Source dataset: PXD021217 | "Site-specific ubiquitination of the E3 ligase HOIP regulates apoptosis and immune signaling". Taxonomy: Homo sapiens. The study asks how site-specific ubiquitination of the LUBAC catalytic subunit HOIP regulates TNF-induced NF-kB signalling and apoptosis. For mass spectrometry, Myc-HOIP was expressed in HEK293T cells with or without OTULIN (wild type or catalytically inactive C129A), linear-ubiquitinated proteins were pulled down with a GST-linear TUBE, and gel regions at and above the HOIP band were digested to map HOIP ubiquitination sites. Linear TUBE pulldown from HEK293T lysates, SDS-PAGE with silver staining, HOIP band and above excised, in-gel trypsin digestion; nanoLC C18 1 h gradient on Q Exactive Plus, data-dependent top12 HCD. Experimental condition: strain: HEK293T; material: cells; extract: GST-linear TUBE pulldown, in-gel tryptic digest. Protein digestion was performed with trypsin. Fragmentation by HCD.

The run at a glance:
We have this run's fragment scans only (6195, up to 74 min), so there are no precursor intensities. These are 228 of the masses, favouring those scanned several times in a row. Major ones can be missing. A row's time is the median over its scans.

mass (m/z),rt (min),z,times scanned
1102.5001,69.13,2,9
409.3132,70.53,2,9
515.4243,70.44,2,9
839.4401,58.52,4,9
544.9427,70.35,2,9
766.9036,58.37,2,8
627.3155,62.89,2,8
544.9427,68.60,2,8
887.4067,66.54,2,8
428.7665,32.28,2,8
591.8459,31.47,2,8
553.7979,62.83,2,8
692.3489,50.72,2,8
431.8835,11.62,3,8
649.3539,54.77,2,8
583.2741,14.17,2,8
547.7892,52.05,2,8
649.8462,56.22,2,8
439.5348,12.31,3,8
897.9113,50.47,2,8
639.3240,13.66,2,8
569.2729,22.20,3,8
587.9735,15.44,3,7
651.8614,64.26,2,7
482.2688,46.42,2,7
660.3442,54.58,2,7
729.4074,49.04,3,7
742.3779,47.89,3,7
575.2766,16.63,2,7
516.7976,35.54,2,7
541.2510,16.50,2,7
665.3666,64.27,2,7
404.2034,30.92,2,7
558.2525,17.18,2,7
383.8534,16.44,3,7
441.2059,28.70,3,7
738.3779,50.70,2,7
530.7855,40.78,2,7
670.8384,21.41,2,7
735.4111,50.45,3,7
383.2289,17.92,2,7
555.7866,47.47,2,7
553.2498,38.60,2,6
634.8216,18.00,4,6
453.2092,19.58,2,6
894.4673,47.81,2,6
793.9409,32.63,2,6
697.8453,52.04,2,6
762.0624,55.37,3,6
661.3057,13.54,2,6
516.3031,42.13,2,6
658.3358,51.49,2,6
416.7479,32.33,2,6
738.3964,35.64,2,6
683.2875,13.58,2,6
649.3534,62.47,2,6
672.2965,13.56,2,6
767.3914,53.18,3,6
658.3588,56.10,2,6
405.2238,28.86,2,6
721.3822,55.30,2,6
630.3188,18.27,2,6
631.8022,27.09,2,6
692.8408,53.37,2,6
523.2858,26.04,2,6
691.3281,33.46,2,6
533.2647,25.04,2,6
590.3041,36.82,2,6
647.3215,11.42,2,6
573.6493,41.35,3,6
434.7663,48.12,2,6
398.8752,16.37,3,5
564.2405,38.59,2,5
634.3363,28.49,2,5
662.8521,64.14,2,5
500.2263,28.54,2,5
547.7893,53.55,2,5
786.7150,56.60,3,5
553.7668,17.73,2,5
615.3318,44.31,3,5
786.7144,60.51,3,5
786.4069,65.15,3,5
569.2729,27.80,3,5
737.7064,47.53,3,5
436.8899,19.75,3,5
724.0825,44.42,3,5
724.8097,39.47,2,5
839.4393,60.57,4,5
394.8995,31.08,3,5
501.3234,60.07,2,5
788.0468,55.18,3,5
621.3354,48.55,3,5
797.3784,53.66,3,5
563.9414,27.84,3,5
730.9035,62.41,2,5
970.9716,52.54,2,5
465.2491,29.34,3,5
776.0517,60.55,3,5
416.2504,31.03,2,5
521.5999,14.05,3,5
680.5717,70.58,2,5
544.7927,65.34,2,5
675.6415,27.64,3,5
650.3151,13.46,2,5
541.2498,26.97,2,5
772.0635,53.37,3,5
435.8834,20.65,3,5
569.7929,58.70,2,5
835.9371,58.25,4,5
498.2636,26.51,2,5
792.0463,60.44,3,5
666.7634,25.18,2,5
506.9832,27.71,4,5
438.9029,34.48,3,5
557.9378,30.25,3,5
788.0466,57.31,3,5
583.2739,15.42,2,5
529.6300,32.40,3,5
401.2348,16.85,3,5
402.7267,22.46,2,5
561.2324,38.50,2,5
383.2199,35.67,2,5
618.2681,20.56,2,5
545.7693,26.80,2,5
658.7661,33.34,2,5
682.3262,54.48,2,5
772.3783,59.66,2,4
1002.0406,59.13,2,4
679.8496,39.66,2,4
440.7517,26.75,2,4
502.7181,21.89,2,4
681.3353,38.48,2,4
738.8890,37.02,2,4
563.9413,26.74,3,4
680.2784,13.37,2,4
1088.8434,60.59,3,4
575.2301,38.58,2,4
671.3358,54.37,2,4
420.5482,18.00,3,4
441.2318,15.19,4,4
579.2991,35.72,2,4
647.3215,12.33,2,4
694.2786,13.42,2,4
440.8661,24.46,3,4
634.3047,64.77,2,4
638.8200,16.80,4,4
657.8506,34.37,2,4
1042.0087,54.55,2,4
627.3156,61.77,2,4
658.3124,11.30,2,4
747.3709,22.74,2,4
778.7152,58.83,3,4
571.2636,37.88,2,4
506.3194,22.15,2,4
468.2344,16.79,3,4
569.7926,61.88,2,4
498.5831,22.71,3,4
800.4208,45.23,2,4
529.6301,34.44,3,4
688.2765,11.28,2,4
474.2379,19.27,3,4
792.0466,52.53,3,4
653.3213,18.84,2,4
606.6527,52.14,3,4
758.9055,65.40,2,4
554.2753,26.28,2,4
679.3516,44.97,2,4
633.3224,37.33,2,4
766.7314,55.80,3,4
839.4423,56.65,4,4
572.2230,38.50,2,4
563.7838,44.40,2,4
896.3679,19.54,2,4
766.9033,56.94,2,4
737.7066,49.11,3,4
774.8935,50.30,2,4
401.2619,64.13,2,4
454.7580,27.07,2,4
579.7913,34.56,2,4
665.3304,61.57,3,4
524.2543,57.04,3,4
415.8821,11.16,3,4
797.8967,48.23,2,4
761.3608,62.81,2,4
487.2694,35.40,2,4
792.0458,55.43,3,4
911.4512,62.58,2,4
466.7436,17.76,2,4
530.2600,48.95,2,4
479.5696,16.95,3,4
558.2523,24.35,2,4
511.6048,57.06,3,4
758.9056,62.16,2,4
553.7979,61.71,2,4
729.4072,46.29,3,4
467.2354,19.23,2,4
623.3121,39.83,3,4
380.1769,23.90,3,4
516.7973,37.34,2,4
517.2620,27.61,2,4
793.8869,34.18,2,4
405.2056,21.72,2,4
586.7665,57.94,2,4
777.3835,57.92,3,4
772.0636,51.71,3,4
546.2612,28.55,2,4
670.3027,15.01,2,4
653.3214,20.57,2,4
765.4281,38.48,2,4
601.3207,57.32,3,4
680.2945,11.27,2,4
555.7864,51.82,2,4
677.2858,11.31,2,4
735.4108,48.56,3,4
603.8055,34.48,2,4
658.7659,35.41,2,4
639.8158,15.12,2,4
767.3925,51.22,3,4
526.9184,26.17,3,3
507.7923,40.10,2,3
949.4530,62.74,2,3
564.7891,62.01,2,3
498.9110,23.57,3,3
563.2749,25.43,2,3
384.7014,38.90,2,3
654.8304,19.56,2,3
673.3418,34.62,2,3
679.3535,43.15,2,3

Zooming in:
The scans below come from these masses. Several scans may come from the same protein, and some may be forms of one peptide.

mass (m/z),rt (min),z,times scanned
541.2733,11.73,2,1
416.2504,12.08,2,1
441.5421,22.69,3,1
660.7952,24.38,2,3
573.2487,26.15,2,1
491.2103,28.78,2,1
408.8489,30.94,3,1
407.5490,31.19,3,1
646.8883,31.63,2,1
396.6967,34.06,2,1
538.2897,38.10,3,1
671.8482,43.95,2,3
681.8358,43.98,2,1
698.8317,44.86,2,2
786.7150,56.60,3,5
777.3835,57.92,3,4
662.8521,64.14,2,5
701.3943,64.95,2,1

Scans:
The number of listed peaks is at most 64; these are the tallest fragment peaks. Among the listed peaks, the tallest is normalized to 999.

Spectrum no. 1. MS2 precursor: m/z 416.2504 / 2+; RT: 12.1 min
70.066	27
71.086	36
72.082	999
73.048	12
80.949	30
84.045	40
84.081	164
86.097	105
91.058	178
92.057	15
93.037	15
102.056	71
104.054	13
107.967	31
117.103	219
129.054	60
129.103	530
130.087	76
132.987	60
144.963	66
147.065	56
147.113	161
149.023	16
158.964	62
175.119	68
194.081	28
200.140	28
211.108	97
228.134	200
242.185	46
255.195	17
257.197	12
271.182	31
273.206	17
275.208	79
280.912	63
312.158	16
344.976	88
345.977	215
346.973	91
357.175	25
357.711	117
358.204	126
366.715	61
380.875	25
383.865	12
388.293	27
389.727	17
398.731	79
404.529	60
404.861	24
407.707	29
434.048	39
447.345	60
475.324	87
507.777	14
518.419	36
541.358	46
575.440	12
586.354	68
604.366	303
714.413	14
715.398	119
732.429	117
Best candidate: VQESLKK
Confidence: firm, 99%
Other contenders: nothing close
Annotation:
147.113 → y1
275.208 → y2
388.293 → y3
475.324 → y4
604.366 → y5
732.429 → y6
366.715 → y6(2+)
228.134 → b2
357.175 → b3
129.103 → y1-H2O
130.087 → y1-NH3
257.197 → y2-H2O
586.354 → y5-H2O
714.413 → y6-H2O
715.398 → y6-NH3
357.711 → y6-H2O(2+)
358.204 → y6-NH3(2+)
211.108 → b2-NH3
200.140 → a2
242.185 → LK internal
72.082 → imm(V)
84.045 → imm(E-H2O)
84.081 → imm(K-NH3)
86.097 → imm(L/I)
102.056 → imm(E)

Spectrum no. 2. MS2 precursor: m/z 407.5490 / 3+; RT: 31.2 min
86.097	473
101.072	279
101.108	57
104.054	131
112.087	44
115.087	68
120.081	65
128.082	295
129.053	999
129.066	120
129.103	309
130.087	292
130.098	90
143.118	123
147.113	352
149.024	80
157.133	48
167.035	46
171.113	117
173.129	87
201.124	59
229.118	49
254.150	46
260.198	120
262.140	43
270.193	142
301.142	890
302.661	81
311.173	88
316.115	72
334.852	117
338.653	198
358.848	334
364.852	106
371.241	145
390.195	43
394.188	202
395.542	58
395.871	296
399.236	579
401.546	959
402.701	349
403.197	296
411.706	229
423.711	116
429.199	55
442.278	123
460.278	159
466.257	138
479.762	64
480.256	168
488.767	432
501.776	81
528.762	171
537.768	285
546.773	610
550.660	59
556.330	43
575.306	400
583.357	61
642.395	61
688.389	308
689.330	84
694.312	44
Best candidate: unknown

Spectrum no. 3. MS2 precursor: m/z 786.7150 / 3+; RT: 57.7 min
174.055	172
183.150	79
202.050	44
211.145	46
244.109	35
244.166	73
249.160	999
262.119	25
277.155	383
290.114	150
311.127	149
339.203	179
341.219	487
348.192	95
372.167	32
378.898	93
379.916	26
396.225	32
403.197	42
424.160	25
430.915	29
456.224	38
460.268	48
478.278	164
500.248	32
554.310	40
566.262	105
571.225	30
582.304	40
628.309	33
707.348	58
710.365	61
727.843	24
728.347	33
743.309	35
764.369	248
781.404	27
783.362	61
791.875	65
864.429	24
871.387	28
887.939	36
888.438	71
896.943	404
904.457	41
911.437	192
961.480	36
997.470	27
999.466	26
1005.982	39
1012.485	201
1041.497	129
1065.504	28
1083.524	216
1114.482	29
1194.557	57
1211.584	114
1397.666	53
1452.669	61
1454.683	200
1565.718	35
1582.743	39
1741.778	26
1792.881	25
Best candidate: YIAW[+31.9898]PLQGWQATFGGGDHPPK
Confidence: good, 90%
Other contenders: nothing close
Annotation:
244.166 → y2
341.219 → y3
478.278 → y4
707.348 → y7
764.369 → y8
911.437 → y9
456.224 → y9(2+)
1012.485 → y10
1083.524 → y11
1211.584 → y12
1397.666 → y13
1454.683 → y14
727.843 → y14(2+)
1582.743 → y15
791.875 → y15(2+)
1792.881 → y17
896.943 → y17(2+)
1005.982 → y18(2+)
1041.497 → y19(2+)
277.155 → b2
348.192 → b3
566.262 → b4
904.457 → b7
961.480 → b8
460.268 → y4-H2O
1065.504 → y11-H2O
1194.557 → y12-NH3
1565.718 → y15-NH3
783.362 → y15-NH3(2+)
887.939 → y17-H2O(2+)
888.438 → y17-NH3(2+)
997.470 → y18-NH3(2+)
249.160 → a2
183.150 → PL-CO internal
211.145 → PL internal
244.109 → GW internal
262.119 → FGG internal
290.114 → AW[+31.9898] internal
339.203 → PLQ internal
372.167 → QGW internal
396.225 → PLQG internal
403.197 → IAW[+31.9898] internal
500.248 → IAW[+31.9898]P internal
582.304 → PLQGW internal
710.365 → PLQGWQ internal
728.347 → y14(2+)+i

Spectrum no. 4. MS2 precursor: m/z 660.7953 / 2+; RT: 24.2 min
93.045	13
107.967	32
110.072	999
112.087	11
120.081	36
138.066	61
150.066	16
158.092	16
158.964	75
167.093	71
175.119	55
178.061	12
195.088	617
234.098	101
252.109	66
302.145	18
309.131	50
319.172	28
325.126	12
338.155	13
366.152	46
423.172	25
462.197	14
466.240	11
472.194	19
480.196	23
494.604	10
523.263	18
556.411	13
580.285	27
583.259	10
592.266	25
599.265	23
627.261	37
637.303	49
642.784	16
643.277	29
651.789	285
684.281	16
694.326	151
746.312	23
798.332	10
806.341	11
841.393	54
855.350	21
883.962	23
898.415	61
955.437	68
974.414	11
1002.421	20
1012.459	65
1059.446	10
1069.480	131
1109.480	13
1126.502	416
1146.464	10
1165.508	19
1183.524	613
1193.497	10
Best candidate: HGGGGGGFGGGGFGSR
Confidence: firm, 99%
Other contenders: nothing close
Annotation:
175.119 → y1
319.172 → y3
466.240 → y4
523.263 → y5
580.285 → y6
637.303 → y7
694.326 → y8
841.393 → y9
898.415 → y10
955.437 → y11
1012.459 → y12
1069.480 → y13
1126.502 → y14
1183.524 → y15
592.266 → y15(2+)
195.088 → b2
252.109 → b3
309.131 → b4
366.152 → b5
423.172 → b6
480.196 → b7
627.261 → b8
684.281 → b9
798.332 → b11
855.350 → b12
1002.421 → b13
1059.446 → b14
1146.464 → b15
158.092 → y1-NH3
302.145 → y3-NH3
1109.480 → y14-NH3
1165.508 → y15-H2O
583.259 → y15-H2O(2+)
234.098 → b3-H2O
167.093 → a2
338.155 → a5
599.265 → a8
651.789 → precursor-H2O(2+)
110.072 → imm(H)
112.087 → imm(R-NH3)
120.081 → imm(F)

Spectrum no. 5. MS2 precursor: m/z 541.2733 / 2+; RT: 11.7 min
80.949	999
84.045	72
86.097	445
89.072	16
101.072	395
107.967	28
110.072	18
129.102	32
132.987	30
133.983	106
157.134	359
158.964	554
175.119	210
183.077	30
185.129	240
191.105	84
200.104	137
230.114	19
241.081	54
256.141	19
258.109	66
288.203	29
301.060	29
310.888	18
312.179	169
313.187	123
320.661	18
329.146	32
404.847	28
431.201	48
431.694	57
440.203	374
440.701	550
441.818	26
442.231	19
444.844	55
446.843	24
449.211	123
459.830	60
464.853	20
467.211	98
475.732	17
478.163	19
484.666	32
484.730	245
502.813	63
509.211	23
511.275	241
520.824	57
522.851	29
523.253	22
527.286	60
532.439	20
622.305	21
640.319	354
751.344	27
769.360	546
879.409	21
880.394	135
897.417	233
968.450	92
Best candidate: LAQEEAQHR
Confidence: firm, 99%
Other contenders: nothing close
Annotation:
175.119 → y1
312.179 → y2
511.275 → y4
256.141 → y4(2+)
640.319 → y5
320.661 → y5(2+)
769.360 → y6
897.417 → y7
449.211 → y7(2+)
968.450 → y8
484.730 → y8(2+)
185.129 → b2
313.187 → b3
442.231 → b4
622.305 → y5-H2O
751.344 → y6-H2O
879.409 → y7-H2O
880.394 → y7-NH3
440.203 → y7-H2O(2+)
440.701 → y7-NH3(2+)
475.732 → y8-H2O(2+)
157.134 → a2
200.104 → AQ internal
230.114 → QE-CO internal
258.109 → QE internal
329.146 → AQE internal
84.045 → imm(E-H2O)
86.097 → imm(L/I)
101.072 → imm(Q)
110.072 → imm(H)

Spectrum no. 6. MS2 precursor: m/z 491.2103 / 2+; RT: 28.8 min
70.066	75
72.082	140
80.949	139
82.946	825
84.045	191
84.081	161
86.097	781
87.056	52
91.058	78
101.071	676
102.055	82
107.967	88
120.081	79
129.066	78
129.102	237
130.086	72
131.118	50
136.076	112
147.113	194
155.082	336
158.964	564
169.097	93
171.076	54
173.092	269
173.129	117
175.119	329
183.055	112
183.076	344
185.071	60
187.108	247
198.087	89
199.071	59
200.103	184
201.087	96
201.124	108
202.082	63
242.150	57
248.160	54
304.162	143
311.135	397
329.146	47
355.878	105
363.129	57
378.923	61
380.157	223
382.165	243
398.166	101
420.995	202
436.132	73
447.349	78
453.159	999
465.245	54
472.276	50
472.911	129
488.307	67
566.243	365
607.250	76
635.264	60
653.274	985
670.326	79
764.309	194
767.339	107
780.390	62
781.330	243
Best candidate: EAQSIC[+45.9877]ER
Confidence: good, 90%
Other contenders: nothing close
Annotation:
175.119 → y1
304.162 → y2
453.159 → y3
566.243 → y4
653.274 → y5
781.330 → y6
201.087 → b2
329.146 → b3
436.132 → y3-NH3
635.264 → y5-H2O
764.309 → y6-NH3
382.165 → y6-H2O(2+)
183.076 → b2-H2O
311.135 → b3-H2O
398.166 → b4-H2O
102.055 → a1
173.092 → a2
173.129 → SI-CO internal
200.103 → AQ internal
201.124 → SI internal
84.045 → imm(E-H2O)
86.097 → imm(L/I)
101.071 → imm(Q)

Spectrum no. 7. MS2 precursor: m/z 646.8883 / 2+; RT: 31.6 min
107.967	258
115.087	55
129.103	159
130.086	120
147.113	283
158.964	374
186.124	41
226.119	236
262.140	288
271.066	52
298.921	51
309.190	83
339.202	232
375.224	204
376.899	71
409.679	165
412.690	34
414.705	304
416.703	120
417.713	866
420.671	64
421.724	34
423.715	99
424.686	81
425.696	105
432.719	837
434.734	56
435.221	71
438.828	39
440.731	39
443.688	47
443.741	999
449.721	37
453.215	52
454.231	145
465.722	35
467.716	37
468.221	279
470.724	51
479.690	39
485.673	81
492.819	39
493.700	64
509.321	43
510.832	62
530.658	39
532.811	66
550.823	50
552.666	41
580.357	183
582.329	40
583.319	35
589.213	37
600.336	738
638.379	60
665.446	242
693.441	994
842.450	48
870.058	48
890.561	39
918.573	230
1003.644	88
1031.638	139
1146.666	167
Best candidate: KRIE[-18.0106]AIPQIDK
Confidence: fair, 80%
Other contenders: nothing close
Annotation:
147.113 → y1
262.140 → y2
375.224 → y3
600.336 → y5
509.321 → b4
580.357 → b5
693.441 → b6
1031.638 → b9
1146.666 → b10
129.103 → y1-H2O
130.086 → y1-NH3
582.329 → y5-H2O
665.446 → a6
1003.644 → a9
638.379 → precursor-NH3(2+)
339.202 → IPQ internal
454.231 → PQID internal

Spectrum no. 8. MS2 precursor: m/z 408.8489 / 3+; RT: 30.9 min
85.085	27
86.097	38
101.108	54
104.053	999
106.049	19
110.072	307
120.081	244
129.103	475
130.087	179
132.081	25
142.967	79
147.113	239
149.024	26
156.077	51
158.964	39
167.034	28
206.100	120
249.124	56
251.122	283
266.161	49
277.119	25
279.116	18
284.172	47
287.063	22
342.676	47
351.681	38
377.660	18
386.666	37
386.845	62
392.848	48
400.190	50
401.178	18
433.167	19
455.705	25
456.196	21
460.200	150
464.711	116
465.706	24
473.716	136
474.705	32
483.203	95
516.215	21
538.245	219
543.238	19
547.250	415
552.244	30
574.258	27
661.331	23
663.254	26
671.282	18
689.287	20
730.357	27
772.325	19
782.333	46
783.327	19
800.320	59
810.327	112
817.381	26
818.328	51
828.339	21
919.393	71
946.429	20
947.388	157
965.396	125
Best candidate: MFEDRLC[+45.9877]HK
Confidence: good, 90%
Other contenders: nothing close
Annotation:
147.113 → y1
284.172 → y2
433.167 → y3
351.681 → y5(2+)
817.381 → y6
946.429 → y7
473.716 → y7(2+)
547.250 → y8(2+)
279.116 → b2
129.103 → y1-H2O
130.087 → y1-NH3
266.161 → y2-H2O
400.190 → y6-H2O(2+)
464.711 → y7-H2O(2+)
538.245 → y8-H2O(2+)
251.122 → a2
249.124 → FE-CO internal
277.119 → FE internal
287.063 → C[+45.9877]H internal
401.178 → EDR internal
86.097 → imm(L/I)
101.108 → imm(K)
104.053 → imm(M)
110.072 → imm(H)
120.081 → imm(F)

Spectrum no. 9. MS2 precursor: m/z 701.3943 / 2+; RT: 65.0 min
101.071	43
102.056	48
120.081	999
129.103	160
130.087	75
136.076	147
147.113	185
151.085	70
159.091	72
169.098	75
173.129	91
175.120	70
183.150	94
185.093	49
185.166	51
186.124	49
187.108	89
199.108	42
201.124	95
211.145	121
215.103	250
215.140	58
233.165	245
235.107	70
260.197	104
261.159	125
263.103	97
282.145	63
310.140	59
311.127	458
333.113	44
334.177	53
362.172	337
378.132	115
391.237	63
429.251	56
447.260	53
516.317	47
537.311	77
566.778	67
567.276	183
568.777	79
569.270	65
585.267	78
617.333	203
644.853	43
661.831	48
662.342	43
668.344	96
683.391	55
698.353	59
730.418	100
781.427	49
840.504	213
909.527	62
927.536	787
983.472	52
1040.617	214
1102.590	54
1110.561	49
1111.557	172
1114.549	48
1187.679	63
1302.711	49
Best candidate: no peptide assigned

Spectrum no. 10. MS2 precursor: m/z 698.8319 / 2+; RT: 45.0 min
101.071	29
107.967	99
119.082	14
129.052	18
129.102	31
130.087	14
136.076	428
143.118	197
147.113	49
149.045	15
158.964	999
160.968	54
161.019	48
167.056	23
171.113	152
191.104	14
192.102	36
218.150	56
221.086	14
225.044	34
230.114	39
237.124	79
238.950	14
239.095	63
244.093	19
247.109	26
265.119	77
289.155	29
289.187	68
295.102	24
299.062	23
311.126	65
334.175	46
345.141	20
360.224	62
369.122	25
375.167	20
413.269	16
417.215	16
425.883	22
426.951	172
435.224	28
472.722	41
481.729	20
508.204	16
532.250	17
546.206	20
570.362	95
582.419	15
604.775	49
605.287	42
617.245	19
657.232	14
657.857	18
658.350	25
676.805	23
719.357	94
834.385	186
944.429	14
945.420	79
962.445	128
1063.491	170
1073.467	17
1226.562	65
Best candidate: AVYTQDC[+45.9877]PLAAAK
Confidence: good, 90%
Other contenders: nothing close
Annotation:
147.113 → y1
218.150 → y2
289.187 → y3
360.224 → y4
570.362 → y6
719.357 → y7
834.385 → y8
962.445 → y9
481.729 → y9(2+)
1063.491 → y10
532.250 → y10(2+)
1226.562 → y11
171.113 → b2
334.175 → b3
435.224 → b4
129.102 → y1-H2O
130.087 → y1-NH3
944.429 → y9-H2O
945.420 → y9-NH3
472.722 → y9-H2O(2+)
604.775 → y11-H2O(2+)
417.215 → b4-H2O
143.118 → a2
230.114 → TQ internal
237.124 → YT-CO internal
244.093 → QD internal
247.109 → YT-H2O internal
265.119 → YT internal
345.141 → TQD internal
508.204 → YTQD internal
101.071 → imm(Q)
136.076 → imm(Y)

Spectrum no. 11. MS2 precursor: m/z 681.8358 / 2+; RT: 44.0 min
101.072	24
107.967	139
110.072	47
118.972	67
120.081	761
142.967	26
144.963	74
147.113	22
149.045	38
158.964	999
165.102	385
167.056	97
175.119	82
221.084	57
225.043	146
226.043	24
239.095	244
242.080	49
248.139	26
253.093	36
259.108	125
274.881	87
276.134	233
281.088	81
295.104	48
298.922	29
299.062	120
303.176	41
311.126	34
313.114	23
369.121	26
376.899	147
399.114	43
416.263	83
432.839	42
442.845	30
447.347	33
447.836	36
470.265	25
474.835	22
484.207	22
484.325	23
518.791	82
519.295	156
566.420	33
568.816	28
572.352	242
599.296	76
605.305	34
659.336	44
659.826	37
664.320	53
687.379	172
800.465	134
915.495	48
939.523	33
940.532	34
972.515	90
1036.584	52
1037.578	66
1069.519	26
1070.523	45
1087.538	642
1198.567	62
Best candidate: FQN[+0.9840]GDIDGVLQR
Confidence: firm, 99%
Other contenders: nothing close
Annotation:
175.119 → y1
303.176 → y2
416.263 → y3
572.352 → y5
687.379 → y6
800.465 → y7
915.495 → y8
972.515 → y9
1087.538 → y10
276.134 → b2
1069.519 → y10-H2O
1198.567 → y11-NH3
599.296 → y11-H2O(2+)
259.108 → b2-NH3
248.139 → a2
101.072 → imm(Q)
120.081 → imm(F)

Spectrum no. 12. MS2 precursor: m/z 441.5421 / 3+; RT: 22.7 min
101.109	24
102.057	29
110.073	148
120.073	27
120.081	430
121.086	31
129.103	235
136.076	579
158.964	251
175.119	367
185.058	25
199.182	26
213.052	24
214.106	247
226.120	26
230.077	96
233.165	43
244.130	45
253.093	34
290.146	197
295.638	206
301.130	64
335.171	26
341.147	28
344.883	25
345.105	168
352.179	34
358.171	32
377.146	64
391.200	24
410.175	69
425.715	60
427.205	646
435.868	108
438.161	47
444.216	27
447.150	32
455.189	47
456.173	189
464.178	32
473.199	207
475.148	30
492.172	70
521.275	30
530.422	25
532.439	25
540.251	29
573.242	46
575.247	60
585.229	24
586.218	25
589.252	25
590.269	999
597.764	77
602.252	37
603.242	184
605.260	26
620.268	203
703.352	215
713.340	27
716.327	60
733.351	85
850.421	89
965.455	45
Best candidate: KDNDFIYHDR
Confidence: firm, 99%
Other contenders: nothing close
Annotation:
175.119 → y1
290.146 → y2
427.205 → y3
214.106 → y3(2+)
590.269 → y4
295.638 → y4(2+)
703.352 → y5
352.179 → y5(2+)
850.421 → y6
425.715 → y6(2+)
965.455 → y7
540.251 → y8(2+)
597.764 → y9(2+)
244.130 → b2
358.171 → b3
473.199 → b4
620.268 → b5
733.351 → b6
410.175 → y3-NH3
573.242 → y4-NH3
589.252 → y9-NH3(2+)
226.120 → b2-H2O
341.147 → b3-NH3
455.189 → b4-H2O
456.173 → b4-NH3
602.252 → b5-H2O
603.242 → b5-NH3
716.327 → b6-NH3
101.109 → a1
435.868 → precursor-NH3(3+)
230.077 → DN internal
253.093 → HD internal
301.130 → YH internal
345.105 → DND internal
377.146 → NDF internal
492.172 → DNDF internal
110.073 → imm(H)
120.081 → imm(F)
136.076 → imm(Y)
121.086 → imm(F)+i

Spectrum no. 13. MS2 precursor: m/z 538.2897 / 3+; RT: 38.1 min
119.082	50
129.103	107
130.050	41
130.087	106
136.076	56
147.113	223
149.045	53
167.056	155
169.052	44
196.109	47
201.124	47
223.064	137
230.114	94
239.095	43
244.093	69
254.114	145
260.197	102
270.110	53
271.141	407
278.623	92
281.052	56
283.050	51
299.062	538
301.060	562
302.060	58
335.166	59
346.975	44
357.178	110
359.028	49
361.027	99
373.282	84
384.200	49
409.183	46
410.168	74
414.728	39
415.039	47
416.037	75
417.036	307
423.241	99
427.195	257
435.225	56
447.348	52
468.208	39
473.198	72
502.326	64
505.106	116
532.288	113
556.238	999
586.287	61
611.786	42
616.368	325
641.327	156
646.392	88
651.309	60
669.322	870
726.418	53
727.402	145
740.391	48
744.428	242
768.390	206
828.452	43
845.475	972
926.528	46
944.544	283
Best candidate: LYEQILAENEKLK with a sodium ion in place of a proton (+21.982 Da); the site is not settled
Confidence: speculative, 35%
Other contenders: nothing close
Annotation:
147.113 → y1
260.197 → y2
944.544 → y8
556.238 → b4
669.322 → b5
129.103 → y1-H2O
130.087 → y1-NH3
926.528 → y8-H2O
410.168 → b3-H2O
651.309 → b5-H2O
641.327 → a5
532.288 → precursor-H2O(3+)
136.076 → imm(Y)

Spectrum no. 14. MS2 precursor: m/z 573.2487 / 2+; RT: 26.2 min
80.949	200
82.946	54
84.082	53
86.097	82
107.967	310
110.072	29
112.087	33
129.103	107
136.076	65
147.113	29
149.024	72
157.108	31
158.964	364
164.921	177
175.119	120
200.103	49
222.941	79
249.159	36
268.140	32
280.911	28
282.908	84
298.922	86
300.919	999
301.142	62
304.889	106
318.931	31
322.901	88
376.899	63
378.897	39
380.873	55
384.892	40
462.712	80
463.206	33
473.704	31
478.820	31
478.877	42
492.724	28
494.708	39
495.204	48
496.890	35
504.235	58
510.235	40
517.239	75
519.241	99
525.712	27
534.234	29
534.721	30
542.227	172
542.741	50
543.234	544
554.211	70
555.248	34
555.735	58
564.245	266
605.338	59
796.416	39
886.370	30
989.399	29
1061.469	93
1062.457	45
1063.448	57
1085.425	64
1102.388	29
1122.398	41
Best candidate: none found

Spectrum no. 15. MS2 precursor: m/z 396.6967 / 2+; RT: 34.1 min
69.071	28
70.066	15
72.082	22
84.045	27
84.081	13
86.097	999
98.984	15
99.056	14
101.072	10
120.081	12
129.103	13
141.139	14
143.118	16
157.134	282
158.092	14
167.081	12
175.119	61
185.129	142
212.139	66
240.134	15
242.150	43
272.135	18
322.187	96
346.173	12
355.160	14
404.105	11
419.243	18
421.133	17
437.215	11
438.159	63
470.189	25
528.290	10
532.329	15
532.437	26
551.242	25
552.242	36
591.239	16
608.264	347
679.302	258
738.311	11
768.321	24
Best candidate: IAGLC[+45.9877]NR
Confidence: good, 90%
Other contenders: nothing close
Annotation:
175.119 → y1
438.159 → y3
551.242 → y4
608.264 → y5
679.302 → y6
185.129 → b2
242.150 → b3
158.092 → y1-NH3
272.135 → y2-NH3
421.133 → y3-NH3
591.239 → y5-NH3
157.134 → a2
86.097 → imm(L/I)

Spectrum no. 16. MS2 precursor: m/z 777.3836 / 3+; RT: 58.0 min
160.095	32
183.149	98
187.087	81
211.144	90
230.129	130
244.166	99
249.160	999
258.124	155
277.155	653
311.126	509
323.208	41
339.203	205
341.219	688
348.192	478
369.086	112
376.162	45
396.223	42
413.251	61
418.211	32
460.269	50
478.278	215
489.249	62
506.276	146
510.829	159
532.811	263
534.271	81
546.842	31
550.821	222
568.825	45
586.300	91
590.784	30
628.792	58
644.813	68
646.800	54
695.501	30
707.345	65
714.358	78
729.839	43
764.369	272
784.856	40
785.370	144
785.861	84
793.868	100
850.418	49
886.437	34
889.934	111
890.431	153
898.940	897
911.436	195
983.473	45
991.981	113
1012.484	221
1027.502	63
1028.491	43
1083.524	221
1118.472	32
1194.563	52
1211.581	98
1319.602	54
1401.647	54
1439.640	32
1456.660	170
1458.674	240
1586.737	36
Relative to scan 3, the neutral mass is about 27.99 Da lighter. The peaks in common include that scan's y3, y4, y7, y8, y9, y10, y11 and y12. Moved by the same mass, divided by the ion's charge: that scan's y18(2+) to 991.981, y19(2+) to 1027.502.
Best candidate: YIAWPLQGW[+3.9949]QATFGGGDHPPK
Confidence: good, 90%
Other contenders: nothing close
Annotation:
244.166 → y2
341.219 → y3
478.278 → y4
707.345 → y7
764.369 → y8
911.436 → y9
1012.484 → y10
1083.524 → y11
1211.581 → y12
1401.647 → y13
1458.674 → y14
729.839 → y14(2+)
1586.737 → y15
793.868 → y15(2+)
850.418 → y16(2+)
898.940 → y17(2+)
991.981 → y18(2+)
1027.502 → y19(2+)
277.155 → b2
348.192 → b3
534.271 → b4
323.208 → y3-H2O
460.269 → y4-H2O
1194.563 → y12-NH3
889.934 → y17-H2O(2+)
890.431 → y17-NH3(2+)
983.473 → y18-NH3(2+)
249.160 → a2
506.276 → a4
183.149 → PL-CO internal
211.144 → PL internal
230.129 → AW-CO internal
258.124 → AW internal
339.203 → PLQ internal
376.162 → QGW[+3.9949] internal
396.223 → PLQG internal
489.249 → LQGW[+3.9949] internal
586.300 → PLQGW[+3.9949] internal
714.358 → PLQGW[+3.9949]Q internal

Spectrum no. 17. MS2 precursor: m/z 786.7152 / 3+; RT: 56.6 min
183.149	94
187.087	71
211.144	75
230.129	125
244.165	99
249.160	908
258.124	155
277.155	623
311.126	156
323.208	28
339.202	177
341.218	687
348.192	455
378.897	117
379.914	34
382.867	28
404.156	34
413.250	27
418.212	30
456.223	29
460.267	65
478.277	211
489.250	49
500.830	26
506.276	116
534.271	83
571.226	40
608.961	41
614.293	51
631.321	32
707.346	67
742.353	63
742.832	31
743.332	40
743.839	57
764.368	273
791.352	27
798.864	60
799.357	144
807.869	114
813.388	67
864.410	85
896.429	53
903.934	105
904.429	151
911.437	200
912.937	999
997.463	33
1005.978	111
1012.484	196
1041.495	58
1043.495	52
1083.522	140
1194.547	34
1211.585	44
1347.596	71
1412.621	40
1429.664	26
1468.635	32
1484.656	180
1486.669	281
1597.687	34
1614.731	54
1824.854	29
Same precursor as scan 3. A modification may sit on another residue here, which would move the fragments between the two sites. Shared peaks include that scan's y8, y9, y9(2+), y10, y11, y12, y18(2+) and y19(2+).
Best candidate: YIAWPLQGW[+31.9898]QATFGGGDHPPK
Confidence: good, 90%
Other contenders: nothing close
Annotation:
244.165 → y2
341.218 → y3
478.277 → y4
707.346 → y7
764.368 → y8
911.437 → y9
456.223 → y9(2+)
1012.484 → y10
1083.522 → y11
1211.585 → y12
1486.669 → y14
743.839 → y14(2+)
1614.731 → y15
807.869 → y15(2+)
864.410 → y16(2+)
1824.854 → y17
912.937 → y17(2+)
1005.978 → y18(2+)
1041.495 → y19(2+)
277.155 → b2
348.192 → b3
534.271 → b4
631.321 → b5
323.208 → y3-H2O
460.267 → y4-H2O
1194.547 → y12-NH3
1412.621 → y13-NH3
798.864 → y15-H2O(2+)
799.357 → y15-NH3(2+)
903.934 → y17-H2O(2+)
904.429 → y17-NH3(2+)
997.463 → y18-NH3(2+)
249.160 → a2
506.276 → a4
183.149 → PL-CO internal
211.144 → PL internal
230.129 → AW-CO internal
258.124 → AW internal
339.202 → PLQ internal
404.156 → QGW[+31.9898] internal
614.293 → PLQGW[+31.9898] internal
742.353 → PLQGW[+31.9898]Q internal

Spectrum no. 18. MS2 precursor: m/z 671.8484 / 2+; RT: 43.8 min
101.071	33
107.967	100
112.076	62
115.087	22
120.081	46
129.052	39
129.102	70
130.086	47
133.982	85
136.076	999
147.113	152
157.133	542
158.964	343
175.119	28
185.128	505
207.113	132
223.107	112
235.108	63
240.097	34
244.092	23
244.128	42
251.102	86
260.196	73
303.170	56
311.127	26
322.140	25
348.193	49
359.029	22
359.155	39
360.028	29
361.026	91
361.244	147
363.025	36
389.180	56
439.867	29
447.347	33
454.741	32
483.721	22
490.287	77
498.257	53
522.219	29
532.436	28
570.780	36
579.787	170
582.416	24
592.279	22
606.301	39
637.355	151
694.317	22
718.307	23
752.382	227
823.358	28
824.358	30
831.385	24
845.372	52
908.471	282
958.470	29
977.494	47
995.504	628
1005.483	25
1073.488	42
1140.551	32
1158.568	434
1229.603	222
Best candidate: IAYSK[+27.9949]DFETLK
Confidence: good, 90%
Other contenders: nothing close
Annotation:
147.113 → y1
260.196 → y2
361.244 → y3
490.287 → y4
637.355 → y5
752.382 → y6
908.471 → y7
454.741 → y7(2+)
995.504 → y8
498.257 → y8(2+)
1158.568 → y9
579.787 → y9(2+)
1229.603 → y10
185.128 → b2
348.193 → b3
129.102 → y1-H2O
130.086 → y1-NH3
977.494 → y8-H2O
1140.551 → y9-H2O
570.780 → y9-H2O(2+)
606.301 → y10-H2O(2+)
157.133 → a2
207.113 → AY-CO internal
223.107 → YS-CO internal
235.108 → AY internal
244.128 → SK[+27.9949] internal
251.102 → YS internal
322.140 → AYS internal
359.155 → SK[+27.9949]D internal
522.219 → YSK[+27.9949]D internal
120.081 → imm(F)
136.076 → imm(Y)

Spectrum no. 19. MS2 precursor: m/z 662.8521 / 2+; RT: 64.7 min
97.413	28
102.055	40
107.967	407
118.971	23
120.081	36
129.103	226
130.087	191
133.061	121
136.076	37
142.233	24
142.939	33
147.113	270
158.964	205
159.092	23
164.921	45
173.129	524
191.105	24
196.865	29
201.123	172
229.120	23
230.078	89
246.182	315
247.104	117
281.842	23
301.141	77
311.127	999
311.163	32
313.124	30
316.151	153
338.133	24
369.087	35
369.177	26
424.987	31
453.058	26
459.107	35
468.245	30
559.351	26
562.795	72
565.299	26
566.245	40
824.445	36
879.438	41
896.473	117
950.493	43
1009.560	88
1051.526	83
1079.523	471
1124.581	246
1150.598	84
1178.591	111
Best candidate: not identified

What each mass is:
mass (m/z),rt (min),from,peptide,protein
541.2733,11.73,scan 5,LAQEEAQHR,AARS2
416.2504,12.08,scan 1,VQESLKK,PDCD6IP (or a close relative)
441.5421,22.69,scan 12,KDNDFIYHDR,PDCD6IP
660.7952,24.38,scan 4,HGGGGGGFGGGGFGSR,"KRT2 (or a close relative), a contaminant"
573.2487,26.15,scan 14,unassigned,-
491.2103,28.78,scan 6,EAQSIC[+45.9877]ER,AP2B1 (or a close relative)
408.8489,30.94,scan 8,MFEDRLC[+45.9877]HK,Glutathione S-transferase class-mu 26 kDa isozyme (P08515)
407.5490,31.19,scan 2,unassigned,-
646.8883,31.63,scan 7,KRIE[-18.0106]AIPQIDK (uncertain),"Glutathione S-transferase class-mu 26 kDa isozyme (P08515), if the peptide is right"
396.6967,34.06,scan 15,IAGLC[+45.9877]NR,ATP1A1 (or a close relative)
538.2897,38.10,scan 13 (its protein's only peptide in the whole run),LYEQILAENEKLK with a sodium ion in place of a proton (+21.982 Da); the site is not settled (only a guess),"PPP1R12A, if the peptide is right (rests on one peptide)"
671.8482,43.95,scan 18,IAYSK[+27.9949]DFETLK,Glutathione S-transferase class-mu 26 kDa isozyme (P08515)
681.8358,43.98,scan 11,FQN[+0.9840]GDIDGVLQR,ALDH1L2
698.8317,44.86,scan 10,AVYTQDC[+45.9877]PLAAAK,AARS1
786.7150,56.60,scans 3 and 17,YIAW[+31.9898]PLQGWQATFGGGDHPPK,Glutathione S-transferase class-mu 26 kDa isozyme (P08515)
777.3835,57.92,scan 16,YIAWPLQGW[+3.9949]QATFGGGDHPPK,Glutathione S-transferase class-mu 26 kDa isozyme (P08515)
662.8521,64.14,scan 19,unassigned,-
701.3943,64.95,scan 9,unassigned,-

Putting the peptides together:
- Scans 1 and 12: 2 peptides of Programmed cell death 6-interacting protein (PDCD6IP, Q8WUM4). These scans cover residues 313-322 and 615-621 of its 868 residues. 1 of the peptides could also come from a close relative.
- Scans 3, 8, 16, 17 and 18: 3 peptides of Glutathione S-transferase class-mu 26 kDa isozyme (P08515, Schistosoma japonicum). These scans cover residues 109-119, 132-140 and 198-218 of its 218 residues. Scan 7 may belong here too.